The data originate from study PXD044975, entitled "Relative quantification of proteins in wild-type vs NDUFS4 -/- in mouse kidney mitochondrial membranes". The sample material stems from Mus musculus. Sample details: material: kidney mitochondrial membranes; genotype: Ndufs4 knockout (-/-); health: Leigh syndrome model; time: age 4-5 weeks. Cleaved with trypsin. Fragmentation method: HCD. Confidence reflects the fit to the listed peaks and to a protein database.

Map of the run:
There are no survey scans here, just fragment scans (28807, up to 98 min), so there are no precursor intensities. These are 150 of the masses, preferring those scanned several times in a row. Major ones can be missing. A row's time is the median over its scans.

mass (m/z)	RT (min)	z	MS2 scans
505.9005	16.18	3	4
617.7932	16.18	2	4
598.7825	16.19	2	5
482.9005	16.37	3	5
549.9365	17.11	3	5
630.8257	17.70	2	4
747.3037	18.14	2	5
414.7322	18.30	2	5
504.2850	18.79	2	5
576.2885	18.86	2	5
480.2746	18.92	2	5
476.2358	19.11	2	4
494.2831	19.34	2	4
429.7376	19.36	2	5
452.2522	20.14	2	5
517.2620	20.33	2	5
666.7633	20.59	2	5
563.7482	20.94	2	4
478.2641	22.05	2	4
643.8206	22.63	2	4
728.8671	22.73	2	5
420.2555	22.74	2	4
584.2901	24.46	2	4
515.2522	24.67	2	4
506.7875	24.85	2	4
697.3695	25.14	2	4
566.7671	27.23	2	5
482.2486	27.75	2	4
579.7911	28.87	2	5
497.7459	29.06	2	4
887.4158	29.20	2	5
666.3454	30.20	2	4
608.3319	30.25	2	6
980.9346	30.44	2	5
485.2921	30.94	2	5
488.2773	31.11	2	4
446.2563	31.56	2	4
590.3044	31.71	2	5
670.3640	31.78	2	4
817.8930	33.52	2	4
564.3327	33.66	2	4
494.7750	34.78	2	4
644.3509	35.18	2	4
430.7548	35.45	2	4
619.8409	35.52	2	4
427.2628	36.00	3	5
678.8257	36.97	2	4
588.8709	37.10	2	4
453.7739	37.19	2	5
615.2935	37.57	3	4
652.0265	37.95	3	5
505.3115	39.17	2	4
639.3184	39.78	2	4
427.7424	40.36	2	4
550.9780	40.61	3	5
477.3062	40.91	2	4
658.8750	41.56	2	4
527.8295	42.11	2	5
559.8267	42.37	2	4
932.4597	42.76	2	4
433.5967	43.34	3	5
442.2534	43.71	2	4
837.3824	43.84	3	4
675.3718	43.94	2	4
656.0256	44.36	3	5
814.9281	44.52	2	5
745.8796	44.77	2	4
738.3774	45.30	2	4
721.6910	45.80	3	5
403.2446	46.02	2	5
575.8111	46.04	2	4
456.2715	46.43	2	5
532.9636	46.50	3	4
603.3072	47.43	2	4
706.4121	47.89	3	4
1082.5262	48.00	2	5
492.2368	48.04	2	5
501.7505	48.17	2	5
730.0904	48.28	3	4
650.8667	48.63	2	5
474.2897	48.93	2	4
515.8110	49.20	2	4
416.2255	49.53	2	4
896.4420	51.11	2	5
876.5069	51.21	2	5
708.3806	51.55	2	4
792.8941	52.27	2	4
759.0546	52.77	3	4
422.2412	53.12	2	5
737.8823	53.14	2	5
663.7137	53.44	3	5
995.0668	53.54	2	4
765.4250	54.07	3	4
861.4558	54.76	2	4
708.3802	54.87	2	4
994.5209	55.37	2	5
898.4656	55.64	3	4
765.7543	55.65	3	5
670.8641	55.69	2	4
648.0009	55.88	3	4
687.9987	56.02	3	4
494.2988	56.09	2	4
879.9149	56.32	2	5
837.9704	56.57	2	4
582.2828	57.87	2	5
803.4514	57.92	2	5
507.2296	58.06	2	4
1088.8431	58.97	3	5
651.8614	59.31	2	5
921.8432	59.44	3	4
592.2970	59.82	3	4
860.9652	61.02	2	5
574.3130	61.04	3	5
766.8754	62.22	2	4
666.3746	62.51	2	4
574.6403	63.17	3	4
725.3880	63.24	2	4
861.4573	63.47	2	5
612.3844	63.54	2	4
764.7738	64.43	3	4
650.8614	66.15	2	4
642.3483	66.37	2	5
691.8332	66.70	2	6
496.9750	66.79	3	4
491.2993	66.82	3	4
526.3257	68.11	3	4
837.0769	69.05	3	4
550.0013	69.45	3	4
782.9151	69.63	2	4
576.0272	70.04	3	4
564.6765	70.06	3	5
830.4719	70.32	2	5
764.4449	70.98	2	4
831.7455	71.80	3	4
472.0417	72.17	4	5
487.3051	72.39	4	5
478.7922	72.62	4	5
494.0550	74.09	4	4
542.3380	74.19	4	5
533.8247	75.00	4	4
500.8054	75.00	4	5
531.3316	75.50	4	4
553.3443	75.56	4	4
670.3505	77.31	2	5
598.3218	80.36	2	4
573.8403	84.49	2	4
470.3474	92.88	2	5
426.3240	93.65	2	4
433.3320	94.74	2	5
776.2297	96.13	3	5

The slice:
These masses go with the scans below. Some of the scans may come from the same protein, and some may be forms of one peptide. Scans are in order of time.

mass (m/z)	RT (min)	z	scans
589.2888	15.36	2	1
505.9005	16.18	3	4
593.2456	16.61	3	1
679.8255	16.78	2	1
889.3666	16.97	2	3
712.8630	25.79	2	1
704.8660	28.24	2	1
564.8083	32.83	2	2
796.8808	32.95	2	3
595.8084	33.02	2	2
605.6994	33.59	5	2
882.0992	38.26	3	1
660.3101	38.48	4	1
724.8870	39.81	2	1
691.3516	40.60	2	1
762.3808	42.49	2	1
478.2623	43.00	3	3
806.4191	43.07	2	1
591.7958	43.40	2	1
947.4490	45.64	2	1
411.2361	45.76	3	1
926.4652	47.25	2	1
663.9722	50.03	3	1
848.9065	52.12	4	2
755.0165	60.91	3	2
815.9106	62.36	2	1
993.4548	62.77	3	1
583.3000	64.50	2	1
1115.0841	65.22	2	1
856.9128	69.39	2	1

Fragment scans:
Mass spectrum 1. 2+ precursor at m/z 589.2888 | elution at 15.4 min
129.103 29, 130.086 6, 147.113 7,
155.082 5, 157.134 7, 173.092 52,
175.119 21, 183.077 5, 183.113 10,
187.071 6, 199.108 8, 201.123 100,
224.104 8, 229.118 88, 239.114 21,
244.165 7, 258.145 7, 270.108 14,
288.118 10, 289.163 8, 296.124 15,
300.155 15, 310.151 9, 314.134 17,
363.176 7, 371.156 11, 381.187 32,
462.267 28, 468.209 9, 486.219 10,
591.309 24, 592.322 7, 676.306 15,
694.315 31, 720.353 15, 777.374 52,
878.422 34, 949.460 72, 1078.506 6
Interpretation: VEATGEESSIR, 0.99
Peak labels:
201.123,a2
229.118,b2
949.460,y9
777.374,y7
173.092,AT internal
878.422,y8
462.267,y4
591.309,y5
175.119,y1
720.353,y6
300.155,b3
270.108,TGE-H2O internal
288.118,TGE internal
1078.506,y10
187.071,GE internal
155.082,AT-H2O internal

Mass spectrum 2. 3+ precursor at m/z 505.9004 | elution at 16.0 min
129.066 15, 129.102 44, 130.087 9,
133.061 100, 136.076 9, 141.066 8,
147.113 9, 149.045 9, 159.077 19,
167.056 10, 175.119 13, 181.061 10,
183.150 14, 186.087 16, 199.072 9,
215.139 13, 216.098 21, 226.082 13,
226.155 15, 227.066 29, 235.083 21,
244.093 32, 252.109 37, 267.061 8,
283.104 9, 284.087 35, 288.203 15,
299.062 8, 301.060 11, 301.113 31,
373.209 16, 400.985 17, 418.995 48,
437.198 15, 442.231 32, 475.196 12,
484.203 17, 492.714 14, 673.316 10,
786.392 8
Interpretation: NHKEEMSQLTGQN, 0.80
Peak labels:
133.061,y1
252.109,b2
244.093,y2-NH3
301.113,y3-NH3
235.083,b2-NH3
484.203,b8-NH3(2+)
492.714,b8(2+)

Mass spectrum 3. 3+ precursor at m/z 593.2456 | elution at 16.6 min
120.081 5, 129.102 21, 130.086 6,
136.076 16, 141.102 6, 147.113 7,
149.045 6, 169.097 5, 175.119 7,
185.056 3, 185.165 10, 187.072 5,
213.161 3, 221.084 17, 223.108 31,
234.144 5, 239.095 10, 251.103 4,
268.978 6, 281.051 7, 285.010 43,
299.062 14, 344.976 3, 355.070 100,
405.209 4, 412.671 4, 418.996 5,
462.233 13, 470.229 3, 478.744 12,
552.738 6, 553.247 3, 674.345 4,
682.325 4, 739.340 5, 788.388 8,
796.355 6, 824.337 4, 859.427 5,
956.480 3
Interpretation: SYGGGEEASGSGGGYGGGSGK, 0.90
Peak labels:
223.108,a2
129.102,y1-H2O
136.076,Y immonium
462.233,y6
147.113,y1
796.355,y10
130.086,y1-NH3
739.340,y9
405.209,y5
251.103,b2
682.325,y8

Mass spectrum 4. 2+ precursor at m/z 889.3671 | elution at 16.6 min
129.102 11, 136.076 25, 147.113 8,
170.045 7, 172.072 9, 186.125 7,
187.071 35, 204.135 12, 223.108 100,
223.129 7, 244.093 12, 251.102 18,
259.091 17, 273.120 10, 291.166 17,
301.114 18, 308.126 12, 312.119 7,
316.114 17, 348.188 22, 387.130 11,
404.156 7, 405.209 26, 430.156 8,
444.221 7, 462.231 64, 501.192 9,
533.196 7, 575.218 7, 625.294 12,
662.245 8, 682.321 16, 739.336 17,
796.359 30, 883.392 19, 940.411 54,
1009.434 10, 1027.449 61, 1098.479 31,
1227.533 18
Same neutral mass as scan 3, at another charge and at about the same time. The peaks in common include that scan's b2, y1, y5, y6, y8, y9 and y10.
Interpretation: SYGGGEEASGSGGGYGGGSGK, 0.99
Peak labels:
223.108,a2
462.231,y6
1027.449,y13
940.411,y12
187.071,GE internal
1098.479,y14
796.359,y10
405.209,y5
136.076,Y immonium
348.188,y4
883.392,y11
251.102,b2
301.114,GGGE internal
1227.533,y15
739.336,y9
291.166,y3
259.091,EE internal
316.114,GEE internal
682.321,y8
625.294,y7
308.126,b3
204.135,y2
244.093,GGE internal
129.102,y1-H2O
1009.434,y13-H2O
172.072,GGG internal
662.245,b7-H2O
147.113,y1
444.221,y6-H2O
404.156,b5-H2O
533.196,b6-H2O
186.125,y2-H2O

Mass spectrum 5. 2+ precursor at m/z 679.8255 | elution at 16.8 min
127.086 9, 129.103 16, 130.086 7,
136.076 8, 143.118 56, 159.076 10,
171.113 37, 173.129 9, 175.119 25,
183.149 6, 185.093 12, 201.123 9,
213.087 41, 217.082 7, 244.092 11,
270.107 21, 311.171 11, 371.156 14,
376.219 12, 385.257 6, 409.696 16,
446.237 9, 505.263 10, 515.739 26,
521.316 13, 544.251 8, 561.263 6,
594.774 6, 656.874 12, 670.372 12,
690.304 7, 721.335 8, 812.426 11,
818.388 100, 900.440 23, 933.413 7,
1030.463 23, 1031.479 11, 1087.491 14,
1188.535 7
Interpretation: AVTGPDPSEEAGTK, 0.99
Peak labels:
818.388,y8
143.118,a2
213.087,PD internal
171.113,b2
515.739,y10(2+)
1030.463,y10
270.107,GPD internal
129.103,y1-H2O
409.696,y8(2+)
371.156,TGPD internal
1087.491,y11
185.093,PS internal
376.219,y4
311.171,b4-H2O
505.263,y5
159.076,TG internal
173.129,VT-CO internal
201.123,VT internal
721.335,y7
544.251,y11(2+)
933.413,y9
1188.535,y12
217.082,SE internal
130.086,y1-NH3
594.774,y12(2+)

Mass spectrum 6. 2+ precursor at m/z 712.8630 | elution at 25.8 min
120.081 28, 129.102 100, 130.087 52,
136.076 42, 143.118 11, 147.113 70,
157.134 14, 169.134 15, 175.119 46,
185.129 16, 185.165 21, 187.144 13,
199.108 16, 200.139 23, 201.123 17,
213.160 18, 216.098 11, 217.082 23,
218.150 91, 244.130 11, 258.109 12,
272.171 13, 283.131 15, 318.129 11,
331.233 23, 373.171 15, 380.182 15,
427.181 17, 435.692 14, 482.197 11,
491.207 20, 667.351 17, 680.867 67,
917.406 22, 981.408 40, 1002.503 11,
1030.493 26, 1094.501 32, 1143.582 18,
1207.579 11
Interpretation: M(+15.99)RQEYEQLIAK, 0.99
Peak labels:
129.102,y1-H2O
218.150,y2
147.113,y1
680.867,precursor-CH4SO(2+)
130.087,y1-NH3
136.076,Y immonium
981.408,b7
1094.501,b8
1030.493,b8-CH4SO
331.233,y3
200.139,y2-H2O
917.406,b7-CH4SO
491.207,b7(2+)
1143.582,b9-CH4SO
201.123,y2-NH3
427.181,b6(2+)
185.129,IA internal
157.134,IA-CO internal
258.109,QE internal
482.197,b7-H2O(2+)
1207.579,b9

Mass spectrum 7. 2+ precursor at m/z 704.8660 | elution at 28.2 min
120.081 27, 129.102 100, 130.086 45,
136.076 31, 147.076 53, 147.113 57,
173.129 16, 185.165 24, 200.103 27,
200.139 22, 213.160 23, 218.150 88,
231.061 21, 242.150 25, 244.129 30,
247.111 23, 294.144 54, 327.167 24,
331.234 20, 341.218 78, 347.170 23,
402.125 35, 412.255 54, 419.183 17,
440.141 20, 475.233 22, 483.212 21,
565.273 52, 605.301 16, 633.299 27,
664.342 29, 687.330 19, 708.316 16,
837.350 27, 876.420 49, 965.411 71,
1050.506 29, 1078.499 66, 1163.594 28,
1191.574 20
Relative to scan 6, the neutral mass is about 15.99 Da lighter. The peaks in common include scan 6's y1, y2 and y3. Moved by the same mass, divided by the ion's charge: that scan's b6(2+) to 419.183, b7 to 965.411, b7(2+) to 483.212, b8 to 1078.499, b9 to 1191.574.
Interpretation: MRQEYEQLIAK, 0.99
Peak labels:
129.102,y1-H2O
218.150,y2
965.411,b7
1078.499,b8
147.113,y1
130.086,y1-NH3
136.076,Y immonium
1050.506,a8
1163.594,a9
837.350,b6
200.139,y2-H2O
483.212,b7(2+)
1191.574,b9
331.234,y3
419.183,b6(2+)
708.316,b5

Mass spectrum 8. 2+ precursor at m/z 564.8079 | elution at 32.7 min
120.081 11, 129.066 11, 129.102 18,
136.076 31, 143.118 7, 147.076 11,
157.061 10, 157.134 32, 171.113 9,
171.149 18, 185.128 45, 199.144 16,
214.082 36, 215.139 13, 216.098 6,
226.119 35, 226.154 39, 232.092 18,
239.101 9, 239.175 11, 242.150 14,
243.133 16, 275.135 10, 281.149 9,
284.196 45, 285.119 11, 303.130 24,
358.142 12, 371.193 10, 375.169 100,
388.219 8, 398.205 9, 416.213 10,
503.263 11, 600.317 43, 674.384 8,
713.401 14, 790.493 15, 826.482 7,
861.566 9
Interpretation: SSGALLPKPQM, 0.99
Peak labels:
375.169,y3
185.128,AL internal
600.317,y5
226.154,PK internal
214.082,b3-H2O
226.119,PQ internal
157.134,AL-CO internal
303.130,b4
232.092,b3
242.150,GAL internal
713.401,y6
358.142,y3-NH3
285.119,b4-H2O
129.066,GA internal
147.076,a2
503.263,y4
157.061,b2-H2O
416.213,b5
275.135,a4
398.205,b5-H2O
388.219,a5
826.482,y7
216.098,SGA internal

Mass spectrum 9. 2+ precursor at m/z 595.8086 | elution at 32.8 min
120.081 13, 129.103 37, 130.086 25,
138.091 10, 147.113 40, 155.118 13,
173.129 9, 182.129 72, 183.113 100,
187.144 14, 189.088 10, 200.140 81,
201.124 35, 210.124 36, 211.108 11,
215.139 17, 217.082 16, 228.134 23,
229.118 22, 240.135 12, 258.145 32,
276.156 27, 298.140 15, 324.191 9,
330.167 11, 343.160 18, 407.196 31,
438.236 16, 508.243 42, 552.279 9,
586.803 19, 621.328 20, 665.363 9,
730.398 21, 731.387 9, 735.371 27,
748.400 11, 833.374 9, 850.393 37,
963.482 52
Interpretation: QVLDNLTMEK, 0.99
Peak labels:
200.140,a2
963.482,y8
508.243,y4
147.113,y1
129.103,y1-H2O
850.393,y7
210.124,b2-H2O
201.124,LD-CO internal
258.145,y2-H2O
407.196,y3
276.156,y2
735.371,y6
130.086,y1-NH3
228.134,b2
229.118,LD internal
621.328,y5
586.803,precursor-H2O(2+)
343.160,LDN internal
215.139,LT internal
438.236,b4-H2O
187.144,LT-CO internal
211.108,b2-NH3
324.191,b3-NH3
665.363,b6-H2O
833.374,y7-NH3
552.279,b5-H2O

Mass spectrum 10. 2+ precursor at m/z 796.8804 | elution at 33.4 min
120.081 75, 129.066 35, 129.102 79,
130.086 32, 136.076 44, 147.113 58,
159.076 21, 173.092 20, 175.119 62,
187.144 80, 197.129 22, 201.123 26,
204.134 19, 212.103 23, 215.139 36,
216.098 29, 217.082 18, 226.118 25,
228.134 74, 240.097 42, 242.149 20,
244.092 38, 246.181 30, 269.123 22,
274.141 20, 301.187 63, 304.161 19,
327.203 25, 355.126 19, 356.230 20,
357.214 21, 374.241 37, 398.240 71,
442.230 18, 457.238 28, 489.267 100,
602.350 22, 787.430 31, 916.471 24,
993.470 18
Interpretation: ASQQDFENALN(+0.98)QVK, 0.99
Peak labels:
489.267,y4
129.102,y1-H2O
120.081,F immonium
147.113,y1
374.241,y3
130.086,y1-NH3
787.430,y7
246.181,y2
916.471,y8
602.350,y5
269.123,b3-H2O
159.076,b2
357.214,y3-NH3
356.230,y3-H2O

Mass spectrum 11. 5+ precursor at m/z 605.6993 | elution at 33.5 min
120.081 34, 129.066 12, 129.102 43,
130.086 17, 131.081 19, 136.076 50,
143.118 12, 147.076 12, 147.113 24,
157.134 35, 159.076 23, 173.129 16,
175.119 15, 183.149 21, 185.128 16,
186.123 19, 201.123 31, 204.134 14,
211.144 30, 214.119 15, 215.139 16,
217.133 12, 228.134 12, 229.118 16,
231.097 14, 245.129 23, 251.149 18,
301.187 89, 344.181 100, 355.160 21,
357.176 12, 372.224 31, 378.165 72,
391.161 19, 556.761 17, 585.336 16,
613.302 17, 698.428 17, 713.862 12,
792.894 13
Interpretation: KNHKEEMSQLTGQN(+0.98)SGDVNVEINVAPGK, 0.45 / KNHKEEMSQLTGQNSGDVN(+0.98)VEINVAPGK, 0.40
Too few site-determining ions to place the modification firmly.
Peak labels under the best match:
301.187,y3
129.102,y1-H2O
372.224,y4
147.113,y1
186.123,y2-H2O
613.302,b10(2+)
130.086,y1-NH3
556.761,b9(2+)
585.336,y6
204.134,y2
357.176,EIN internal

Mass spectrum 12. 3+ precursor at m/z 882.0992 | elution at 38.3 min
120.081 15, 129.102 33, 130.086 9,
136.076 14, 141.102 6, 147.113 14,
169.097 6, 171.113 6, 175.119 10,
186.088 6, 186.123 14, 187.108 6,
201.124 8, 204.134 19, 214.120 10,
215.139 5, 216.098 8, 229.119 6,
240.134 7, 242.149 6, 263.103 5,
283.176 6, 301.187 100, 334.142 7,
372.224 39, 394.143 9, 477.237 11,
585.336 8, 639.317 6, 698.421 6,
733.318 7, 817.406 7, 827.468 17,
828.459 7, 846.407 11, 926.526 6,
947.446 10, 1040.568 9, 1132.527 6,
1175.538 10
Interpretation: KEEMSQLTGQNSGDVNVEINVAPGK, 0.99
Peak labels:
301.187,y3
372.224,y4
129.102,y1-H2O
204.134,y2
827.468,y8
147.113,y1
186.123,y2-H2O
846.407,b7
947.446,b8
214.120,VN internal
130.086,y1-NH3
1040.568,y10
585.336,y6
216.098,SQ internal
201.124,VE-CO internal
240.134,b2-H2O
733.318,b6
698.421,y7
926.526,y9
283.176,y3-H2O
169.097,AP internal
229.119,VE internal
187.108,y2-NH3
1132.527,b10
141.102,AP-CO internal
186.088,GQ internal
171.113,VA internal
242.149,QL internal
215.139,LT internal

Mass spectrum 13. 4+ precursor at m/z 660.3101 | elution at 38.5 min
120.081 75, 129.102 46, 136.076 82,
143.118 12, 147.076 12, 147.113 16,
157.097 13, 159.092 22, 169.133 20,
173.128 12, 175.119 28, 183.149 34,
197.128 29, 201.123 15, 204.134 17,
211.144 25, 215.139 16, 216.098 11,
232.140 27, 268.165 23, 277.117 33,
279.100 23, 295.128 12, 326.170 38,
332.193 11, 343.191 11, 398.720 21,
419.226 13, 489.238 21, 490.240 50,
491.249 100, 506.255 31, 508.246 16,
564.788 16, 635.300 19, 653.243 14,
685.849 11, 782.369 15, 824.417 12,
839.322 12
Interpretation: KEIETYHNLLEGGQEDFESSGAGK, 0.90
Peak labels:
136.076,Y immonium
120.081,F immonium
129.102,y1-H2O
506.255,y6
635.300,y7
204.134,y2
508.246,b8(2+)
564.788,b9(2+)
147.113,y1
782.369,y8
419.226,y5
332.193,y4
216.098,SGA internal
685.849,b11(2+)

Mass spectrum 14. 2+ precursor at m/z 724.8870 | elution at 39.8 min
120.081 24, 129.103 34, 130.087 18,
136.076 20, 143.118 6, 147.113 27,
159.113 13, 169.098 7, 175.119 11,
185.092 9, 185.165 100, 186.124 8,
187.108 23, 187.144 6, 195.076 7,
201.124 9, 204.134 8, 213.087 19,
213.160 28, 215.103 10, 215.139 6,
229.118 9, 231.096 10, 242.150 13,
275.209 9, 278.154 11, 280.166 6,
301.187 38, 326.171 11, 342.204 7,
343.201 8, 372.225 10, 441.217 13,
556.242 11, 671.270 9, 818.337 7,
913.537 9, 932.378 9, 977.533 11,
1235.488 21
Interpretation: ETLQEELM(+15.99)ALKK, 0.90
Peak labels:
129.103,y1-H2O
147.113,y1
213.087,b2-H2O
130.087,y1-NH3
326.171,b3-H2O
977.533,y8
231.096,b2
913.537,y8-CH4SO
275.209,y2

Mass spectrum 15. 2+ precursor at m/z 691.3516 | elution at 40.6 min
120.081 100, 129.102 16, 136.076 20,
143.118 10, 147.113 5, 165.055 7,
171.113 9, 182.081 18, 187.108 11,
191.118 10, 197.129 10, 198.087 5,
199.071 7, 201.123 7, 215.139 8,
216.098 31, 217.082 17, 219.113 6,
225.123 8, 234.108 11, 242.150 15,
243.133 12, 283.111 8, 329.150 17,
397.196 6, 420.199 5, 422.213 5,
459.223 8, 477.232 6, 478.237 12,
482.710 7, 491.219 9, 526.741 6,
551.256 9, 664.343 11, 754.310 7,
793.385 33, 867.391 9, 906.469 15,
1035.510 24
Interpretation: HGVQELEIELQS, 0.99
Peak labels:
793.385,b7
216.098,y2-H2O
1035.510,b9
217.082,y2-NH3
906.469,b8
664.343,b6
234.108,y2
551.256,b5
397.196,b7(2+)
422.213,b4

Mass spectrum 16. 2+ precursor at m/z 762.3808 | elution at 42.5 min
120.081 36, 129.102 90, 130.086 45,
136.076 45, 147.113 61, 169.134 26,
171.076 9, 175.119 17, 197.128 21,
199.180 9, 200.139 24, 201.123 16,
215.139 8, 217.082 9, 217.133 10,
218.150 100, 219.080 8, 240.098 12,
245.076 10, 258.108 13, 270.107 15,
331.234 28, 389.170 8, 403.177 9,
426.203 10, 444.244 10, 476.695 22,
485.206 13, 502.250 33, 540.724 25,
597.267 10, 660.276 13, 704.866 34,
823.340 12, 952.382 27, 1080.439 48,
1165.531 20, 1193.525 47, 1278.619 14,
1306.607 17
Relative to scan 7, this peptide measures about 115.03 Da heavier. Shared peaks include scan 7's y1, y2 and y3. Shifted by that mass, divided by the ion's charge: scan 7's b5 to 823.340 (b6 here), b6 to 952.382 (b7 here), b6(2+) to 476.695 (b7(2+) here), b7 to 1080.439 (b8 here), b7(2+) to 540.724 (b8(2+) here).
Interpretation: DMRQEYEQLIAK, 0.99
Peak labels:
218.150,y2
129.102,y1-H2O
147.113,y1
1080.439,b8
1193.525,b9
130.086,y1-NH3
136.076,Y immonium
704.866,y11(2+)
331.234,y3
952.382,b7
540.724,b8(2+)
200.139,y2-H2O
476.695,b7(2+)
1165.531,a9
1306.607,b10
201.123,y2-NH3
1278.619,a10
660.276,b5
258.108,QE internal
823.340,b6
240.098,QE-H2O internal
597.267,b9(2+)
403.177,b3
219.080,a2

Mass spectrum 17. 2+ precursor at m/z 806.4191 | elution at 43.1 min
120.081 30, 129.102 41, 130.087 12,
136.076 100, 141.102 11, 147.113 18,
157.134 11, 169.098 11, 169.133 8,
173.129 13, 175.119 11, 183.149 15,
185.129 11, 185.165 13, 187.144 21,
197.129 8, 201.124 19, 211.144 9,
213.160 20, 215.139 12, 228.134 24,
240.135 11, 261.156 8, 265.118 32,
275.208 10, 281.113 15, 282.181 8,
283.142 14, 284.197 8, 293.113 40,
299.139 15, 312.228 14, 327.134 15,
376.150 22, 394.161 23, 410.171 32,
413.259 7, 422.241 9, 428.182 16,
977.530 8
Relative to scan 14, this peptide measures about 163.06 Da heavier. The peaks in common include that scan's y1, y2 and y8. Moved by the same mass: scan 14's b2 to 394.161 (b3 here).
Interpretation: YETLQEELM(+15.99)ALKK, 0.85
Peak labels:
136.076,Y immonium
129.102,y1-H2O
293.113,b2
265.118,a2
394.161,b3
376.150,b3-H2O
147.113,y1
130.087,y1-NH3
275.208,y2
977.530,y8

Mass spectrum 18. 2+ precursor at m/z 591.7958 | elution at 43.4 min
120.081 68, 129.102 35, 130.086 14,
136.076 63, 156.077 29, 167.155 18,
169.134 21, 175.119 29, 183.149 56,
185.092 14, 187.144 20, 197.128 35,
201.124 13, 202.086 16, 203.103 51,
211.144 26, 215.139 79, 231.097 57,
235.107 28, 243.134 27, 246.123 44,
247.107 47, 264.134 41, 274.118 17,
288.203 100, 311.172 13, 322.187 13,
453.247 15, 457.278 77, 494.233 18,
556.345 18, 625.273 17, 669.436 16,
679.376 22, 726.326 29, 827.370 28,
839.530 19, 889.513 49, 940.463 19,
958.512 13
Interpretation: ELLTTMGDRF, 0.95
Peak labels:
215.139,a2
120.081,F immonium
726.326,y6
827.370,y7
243.134,b2
940.463,y8
494.233,y4
625.273,y5
322.187,y2

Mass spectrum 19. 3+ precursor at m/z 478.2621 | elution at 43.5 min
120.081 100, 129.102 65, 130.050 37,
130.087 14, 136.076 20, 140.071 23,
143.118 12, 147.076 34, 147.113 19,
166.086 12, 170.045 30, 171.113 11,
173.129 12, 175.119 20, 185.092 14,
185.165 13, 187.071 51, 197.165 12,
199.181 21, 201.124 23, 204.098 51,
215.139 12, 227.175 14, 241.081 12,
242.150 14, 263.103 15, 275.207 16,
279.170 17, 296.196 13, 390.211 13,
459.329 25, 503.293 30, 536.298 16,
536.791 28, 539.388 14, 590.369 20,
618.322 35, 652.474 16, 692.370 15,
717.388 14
Interpretation: ETLQEELMALKK, 0.80
Peak labels:
129.102,y1-H2O
536.791,y9-NH3(2+)
459.329,y4
590.369,y5
147.113,y1
275.207,y2
536.298,y9-H2O(2+)
130.087,y1-NH3

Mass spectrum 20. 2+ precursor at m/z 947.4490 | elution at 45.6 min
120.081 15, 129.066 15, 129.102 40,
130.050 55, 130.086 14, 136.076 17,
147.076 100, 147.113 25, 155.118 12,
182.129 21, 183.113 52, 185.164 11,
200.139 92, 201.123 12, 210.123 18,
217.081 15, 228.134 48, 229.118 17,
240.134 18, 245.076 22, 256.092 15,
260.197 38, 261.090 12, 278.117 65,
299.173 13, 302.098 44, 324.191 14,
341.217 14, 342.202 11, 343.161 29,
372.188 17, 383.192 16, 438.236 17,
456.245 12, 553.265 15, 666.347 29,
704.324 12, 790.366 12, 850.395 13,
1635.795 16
Interpretation: QVLDNLTMEKSDLEMQ, 0.90
Peak labels:
147.076,y1
200.139,a2
278.117,y2
130.050,y1-NH3
228.134,b2
343.161,LDN internal
666.347,b6-NH3
210.123,b2-H2O
229.118,LD internal
438.236,b4-H2O
553.265,b5-NH3
129.066,y1-H2O
341.217,b3
324.191,b3-NH3
850.395,y7
261.090,y2-NH3
201.123,LD-CO internal
456.245,b4

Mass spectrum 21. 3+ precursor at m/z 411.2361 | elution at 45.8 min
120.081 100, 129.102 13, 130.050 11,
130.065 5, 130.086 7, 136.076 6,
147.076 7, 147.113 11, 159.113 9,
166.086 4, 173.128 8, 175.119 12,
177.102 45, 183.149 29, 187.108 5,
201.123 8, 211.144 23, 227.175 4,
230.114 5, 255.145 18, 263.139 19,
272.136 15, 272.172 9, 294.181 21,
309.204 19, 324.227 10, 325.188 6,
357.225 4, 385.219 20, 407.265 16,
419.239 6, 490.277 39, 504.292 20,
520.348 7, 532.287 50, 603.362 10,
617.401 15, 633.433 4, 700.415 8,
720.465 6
Interpretation: RDIFPIAFPR, 0.99
Peak labels:
120.081,F immonium
532.287,b4
490.277,y4
183.149,PI-CO internal
211.144,PI internal
385.219,b3
504.292,a4
255.145,y2-NH3
272.136,b2
175.119,y1
603.362,y5
272.172,y2
700.415,y6
419.239,y3
357.225,a3

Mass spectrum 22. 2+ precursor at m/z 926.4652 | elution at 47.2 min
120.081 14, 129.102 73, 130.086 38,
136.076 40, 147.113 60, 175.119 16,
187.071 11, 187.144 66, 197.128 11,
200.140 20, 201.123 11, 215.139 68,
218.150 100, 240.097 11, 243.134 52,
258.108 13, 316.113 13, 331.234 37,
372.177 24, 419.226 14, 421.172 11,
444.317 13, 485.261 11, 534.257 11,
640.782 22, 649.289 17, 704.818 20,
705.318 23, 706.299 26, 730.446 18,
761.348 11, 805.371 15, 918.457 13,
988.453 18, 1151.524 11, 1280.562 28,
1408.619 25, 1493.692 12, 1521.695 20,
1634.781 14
Compared with scan 16, the neutral mass is about 328.17 Da heavier. The peaks in common include that scan's y1, y2 and y3. Shifted by that mass, divided by the ion's charge: scan 16's b5 to 988.453 (b8 here), b6 to 1151.524 (b9 here), b7 to 1280.562 (b10 here), b7(2+) to 640.782 (b10(2+) here), b8 to 1408.619 (b11 here).
Interpretation: TLNDMRQEYEQLIAK, 0.99
Peak labels:
218.150,y2
129.102,y1-H2O
215.139,b2
187.144,a2
147.113,y1
136.076,Y immonium
130.086,y1-NH3
331.234,y3
1280.562,b10
1408.619,b11
705.318,b11(2+) M+1
640.782,b10(2+)
1521.695,b12
200.140,y2-H2O
704.818,b11(2+)
988.453,b8
1634.781,b13
258.108,QE internal
444.317,y4
197.128,b2-H2O
240.097,QE-H2O internal
761.348,b12(2+)
201.123,y2-NH3
421.172,QEY internal
534.257,YEQL internal
1151.524,b9

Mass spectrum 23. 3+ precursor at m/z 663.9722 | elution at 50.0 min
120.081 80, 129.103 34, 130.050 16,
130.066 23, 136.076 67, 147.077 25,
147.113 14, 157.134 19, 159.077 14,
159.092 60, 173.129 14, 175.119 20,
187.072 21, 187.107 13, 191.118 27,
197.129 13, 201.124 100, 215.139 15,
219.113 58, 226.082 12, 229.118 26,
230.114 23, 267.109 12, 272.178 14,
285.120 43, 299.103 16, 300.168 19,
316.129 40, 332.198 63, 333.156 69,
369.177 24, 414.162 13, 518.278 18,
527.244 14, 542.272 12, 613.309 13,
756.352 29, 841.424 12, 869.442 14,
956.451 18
Interpretation: DIENQYETQITQIEHE, 0.90
Peak labels:
201.124,a2
136.076,Y immonium
285.120,y2
756.352,y6
229.118,b2
130.050,y1-H2O
869.442,y7
527.244,y4
414.162,y3
267.109,y2-H2O

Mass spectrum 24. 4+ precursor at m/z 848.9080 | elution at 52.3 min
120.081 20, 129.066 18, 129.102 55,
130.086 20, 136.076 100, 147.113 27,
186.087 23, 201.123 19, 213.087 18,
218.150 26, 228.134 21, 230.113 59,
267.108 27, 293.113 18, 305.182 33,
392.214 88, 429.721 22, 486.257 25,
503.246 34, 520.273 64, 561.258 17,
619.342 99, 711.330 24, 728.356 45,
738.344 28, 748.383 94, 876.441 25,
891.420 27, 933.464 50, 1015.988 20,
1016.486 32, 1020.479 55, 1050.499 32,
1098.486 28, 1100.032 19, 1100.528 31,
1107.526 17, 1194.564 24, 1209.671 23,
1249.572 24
Interpretation: KDIENQYETQITQIEHEVSSSGQEVQSSAK, 0.99
Peak labels:
136.076,Y immonium
619.342,y6
748.383,y7
392.214,y4
520.273,y5
230.113,TQ internal
129.102,y1-H2O
933.464,y9
728.356,b6
503.246,y5-NH3
305.182,y3
1016.486,y19(2+) M+1
1050.499,b17(2+)
1100.528,b18(2+) M+1
891.420,b7
147.113,y1
267.108,EH internal
218.150,y2
486.257,b4
876.441,y8
1249.572,b10
1194.564,y12
711.330,b6-NH3
186.087,GQ internal
429.721,y8-H2O(2+)
228.134,VQ internal
130.086,y1-NH3
1015.988,y19(2+)
201.123,y2-NH3
1100.032,b18(2+)
293.113,YE internal
1107.526,y11
561.258,b9(2+)

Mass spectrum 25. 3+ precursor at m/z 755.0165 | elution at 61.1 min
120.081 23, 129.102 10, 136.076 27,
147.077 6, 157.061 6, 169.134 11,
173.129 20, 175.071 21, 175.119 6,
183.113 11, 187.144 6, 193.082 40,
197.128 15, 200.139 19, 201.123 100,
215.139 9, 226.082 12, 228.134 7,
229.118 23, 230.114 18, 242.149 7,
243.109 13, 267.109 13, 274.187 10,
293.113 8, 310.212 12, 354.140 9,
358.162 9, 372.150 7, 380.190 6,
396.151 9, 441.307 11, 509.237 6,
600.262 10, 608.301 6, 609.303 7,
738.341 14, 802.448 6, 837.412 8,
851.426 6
Interpretation: DIENQYETQITQIEHEVSS, 0.60
Peak labels:
201.123,a2
193.082,y2
136.076,Y immonium
229.118,b2
175.071,y2-H2O
230.114,TQ internal
197.128,IT-H2O internal
267.109,EH internal
243.109,NQ internal
600.262,b5
354.140,ENQ-H2O internal
358.162,b3
215.139,IT internal
396.151,EHE internal
293.113,YE internal
242.149,QI internal
372.150,ENQ internal
187.144,IT-CO internal
380.190,IEH internal
509.237,IEHE internal

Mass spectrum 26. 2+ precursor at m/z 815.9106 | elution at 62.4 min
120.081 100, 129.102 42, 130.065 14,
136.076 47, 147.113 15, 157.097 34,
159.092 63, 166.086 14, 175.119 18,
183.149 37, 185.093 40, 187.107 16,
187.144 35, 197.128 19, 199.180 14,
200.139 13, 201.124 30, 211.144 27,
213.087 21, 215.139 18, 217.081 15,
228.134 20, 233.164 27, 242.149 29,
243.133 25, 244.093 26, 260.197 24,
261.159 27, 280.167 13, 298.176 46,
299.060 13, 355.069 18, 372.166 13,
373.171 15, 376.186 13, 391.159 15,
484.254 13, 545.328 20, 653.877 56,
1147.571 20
Interpretation: SPLWEMVQDGIDLK, 0.85
Peak labels:
159.092,W immonium
298.176,b3
129.102,y1-H2O
185.093,b2
157.097,a2
260.197,y2
1147.571,y10
545.328,y5
147.113,y1
280.167,b3-H2O
484.254,b4

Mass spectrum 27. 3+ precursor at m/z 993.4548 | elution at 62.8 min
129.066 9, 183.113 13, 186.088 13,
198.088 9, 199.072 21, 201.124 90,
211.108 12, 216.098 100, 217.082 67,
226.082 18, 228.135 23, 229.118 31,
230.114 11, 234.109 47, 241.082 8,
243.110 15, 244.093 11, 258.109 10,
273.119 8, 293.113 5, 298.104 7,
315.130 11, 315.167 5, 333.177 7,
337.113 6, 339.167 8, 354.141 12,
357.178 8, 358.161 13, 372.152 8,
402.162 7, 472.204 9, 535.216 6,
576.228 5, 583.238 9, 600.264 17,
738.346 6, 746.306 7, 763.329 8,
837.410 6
Interpretation: DIENQYETQITQIEHEVSSSGQEVQS, 0.90
Peak labels:
216.098,y2-H2O
201.124,a2
217.082,y2-NH3
234.109,y2
229.118,b2
228.135,VQ internal
226.082,EN-H2O internal
600.264,b5
243.110,NQ internal
186.088,GQ internal
358.161,b3
354.141,ENQ-H2O internal
211.108,b2-H2O
230.114,TQ internal
244.093,EN internal
315.130,GQE internal
258.109,QE internal
583.238,b5-NH3
472.204,b4
357.178,IEN internal
372.152,ENQ internal
763.329,b6
339.167,IEN-H2O internal
273.119,SGQ internal
333.177,y3
402.162,SGQE internal
746.306,b6-NH3
535.216,ENQY internal
315.167,y3-H2O
293.113,YE internal

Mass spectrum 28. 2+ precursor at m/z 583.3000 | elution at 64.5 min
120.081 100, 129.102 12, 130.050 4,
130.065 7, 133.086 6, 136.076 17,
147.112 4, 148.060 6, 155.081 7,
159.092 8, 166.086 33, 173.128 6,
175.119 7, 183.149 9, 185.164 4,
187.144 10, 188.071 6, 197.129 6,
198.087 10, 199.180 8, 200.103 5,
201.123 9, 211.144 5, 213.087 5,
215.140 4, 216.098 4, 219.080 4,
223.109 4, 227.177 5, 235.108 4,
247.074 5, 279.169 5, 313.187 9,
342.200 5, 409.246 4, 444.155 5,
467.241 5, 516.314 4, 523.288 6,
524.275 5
Interpretation: QALIDMNTLF, 0.50
Peak labels:
120.081,F immonium
166.086,y1
187.144,TL-CO internal
198.087,NT-H2O internal
313.187,b3
199.180,LI-CO internal
523.288,b5-H2O
197.129,TL-H2O internal
342.200,LID internal
227.177,LI internal
279.169,y2
247.074,DM internal
524.275,b5-NH3
200.103,b2
215.140,TL internal
409.246,b4-NH3
216.098,NT internal
219.080,DM-CO internal

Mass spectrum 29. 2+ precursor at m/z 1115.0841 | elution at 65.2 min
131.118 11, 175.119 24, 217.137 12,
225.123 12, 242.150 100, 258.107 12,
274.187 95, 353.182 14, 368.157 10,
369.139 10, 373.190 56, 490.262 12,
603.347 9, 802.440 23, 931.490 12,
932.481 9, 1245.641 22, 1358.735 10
Interpretation: LQMIQEQISNLEAQITDVR, 0.99
Peak labels:
242.150,b2
274.187,y2
373.190,b3
175.119,y1
802.440,y7
1245.641,y11
931.490,y8
490.262,y4
225.123,b2-NH3
258.107,QE internal
1358.735,y12
603.347,y5

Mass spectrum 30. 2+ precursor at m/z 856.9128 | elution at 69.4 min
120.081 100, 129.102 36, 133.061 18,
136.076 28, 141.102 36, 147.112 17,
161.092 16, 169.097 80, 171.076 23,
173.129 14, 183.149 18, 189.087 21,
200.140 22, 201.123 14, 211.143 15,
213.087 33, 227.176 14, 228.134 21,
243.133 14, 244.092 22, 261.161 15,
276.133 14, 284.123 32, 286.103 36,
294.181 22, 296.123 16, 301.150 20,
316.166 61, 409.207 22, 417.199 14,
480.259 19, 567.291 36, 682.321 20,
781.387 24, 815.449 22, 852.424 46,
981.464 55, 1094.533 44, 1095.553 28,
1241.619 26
Interpretation: TSDPAFLEAVDSWFK, 0.99
Peak labels:
120.081,F immonium
169.097,PA internal
316.166,PAF internal
981.464,y8
852.424,y7
129.102,y1-H2O
286.103,b3-H2O
141.102,PA-CO internal
567.291,y4
213.087,DP internal
284.123,DPA internal
1241.619,y10
781.387,y6
171.076,b2-H2O
294.181,y2
189.087,b2
682.321,y5
480.259,y3
147.112,y1
161.092,a2
261.161,FL internal
243.133,LE internal

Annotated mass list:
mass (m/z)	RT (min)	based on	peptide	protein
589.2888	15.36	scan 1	VEATGEESSIR	Por
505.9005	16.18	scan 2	NHKEEMSQLTGQN (uncertain)	KRT9 of Homo sapiens (or a close relative), a contaminant, if the peptide is right
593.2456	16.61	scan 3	SYGGGEEASGSGGGYGGGSGK	KRT9 of Homo sapiens (or a close relative), a contaminant
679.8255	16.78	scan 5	AVTGPDPSEEAGTK	Tgm2
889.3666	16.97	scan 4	SYGGGEEASGSGGGYGGGSGK	KRT9 of Homo sapiens (or a close relative), a contaminant
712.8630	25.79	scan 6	M(+15.99)RQEYEQLIAK	KRT9 of Homo sapiens (or a close relative), a contaminant
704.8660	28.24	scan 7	MRQEYEQLIAK	KRT9 of Homo sapiens (or a close relative), a contaminant
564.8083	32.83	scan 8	SSGALLPKPQM	Cox6c
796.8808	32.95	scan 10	ASQQDFENALN(+0.98)QVK	Eci2
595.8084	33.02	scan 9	QVLDNLTMEK	KRT9 of Homo sapiens (or a close relative), a contaminant
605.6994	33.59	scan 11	KNHKEEMSQLTGQN(+0.98)SGDVNVEINVAPGK (site uncertain)	KRT9 of Homo sapiens (or a close relative), a contaminant
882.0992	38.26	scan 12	KEEMSQLTGQNSGDVNVEINVAPGK	KRT9 of Homo sapiens (or a close relative), a contaminant
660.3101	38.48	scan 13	KEIETYHNLLEGGQEDFESSGAGK	KRT9 of Homo sapiens (or a close relative), a contaminant
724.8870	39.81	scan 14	ETLQEELM(+15.99)ALKK	KRT9 of Homo sapiens (or a close relative), a contaminant
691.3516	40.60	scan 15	HGVQELEIELQS	KRT9 of Homo sapiens (or a close relative), a contaminant
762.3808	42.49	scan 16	DMRQEYEQLIAK	KRT9 of Homo sapiens (or a close relative), a contaminant
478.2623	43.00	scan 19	ETLQEELMALKK (uncertain)	KRT9 of Homo sapiens (or a close relative), a contaminant, if the peptide is right
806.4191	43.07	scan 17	YETLQEELM(+15.99)ALKK	KRT9 of Homo sapiens (or a close relative), a contaminant
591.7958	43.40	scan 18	ELLTTMGDRF	Myl12b (or a close relative)
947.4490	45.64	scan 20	QVLDNLTMEKSDLEMQ	KRT9 of Homo sapiens (or a close relative), a contaminant
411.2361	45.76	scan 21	RDIFPIAFPR	Lonp1
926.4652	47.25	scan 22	TLNDMRQEYEQLIAK	KRT9 of Homo sapiens (or a close relative), a contaminant
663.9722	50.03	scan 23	DIENQYETQITQIEHE	KRT9 of Homo sapiens (or a close relative), a contaminant
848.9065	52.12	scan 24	KDIENQYETQITQIEHEVSSSGQEVQSSAK	KRT9 of Homo sapiens (or a close relative), a contaminant
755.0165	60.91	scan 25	DIENQYETQITQIEHEVSS (uncertain)	KRT9 of Homo sapiens (or a close relative), a contaminant, if the peptide is right
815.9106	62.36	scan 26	SPLWEMVQDGIDLK	Nfs1
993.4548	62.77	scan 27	DIENQYETQITQIEHEVSSSGQEVQS	KRT9 of Homo sapiens (or a close relative), a contaminant
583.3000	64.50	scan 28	QALIDMNTLF (only a guess)	Abcb7, if the peptide is right
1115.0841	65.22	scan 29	LQMIQEQISNLEAQITDVR	KRT9 of Homo sapiens (or a close relative), a contaminant
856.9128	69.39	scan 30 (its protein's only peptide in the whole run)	TSDPAFLEAVDSWFK	Glb1l (rests on one peptide)

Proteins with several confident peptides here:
- Scans 3, 4, 6, 7, 9, 11, 12, 13, 14, 15, 16, 17, 20, 22, 23, 24, 27 and 29: 16 peptides of Keratin, type I cytoskeletal 9 (KRT9, P35527, Homo sapiens), a common contaminant. These scans cover residues 262-317, 322-336, 339-368, 375-386, 409-427, 449-472 and 599-619 of its 623 residues. Scans 2, 19 and 25 may belong here too.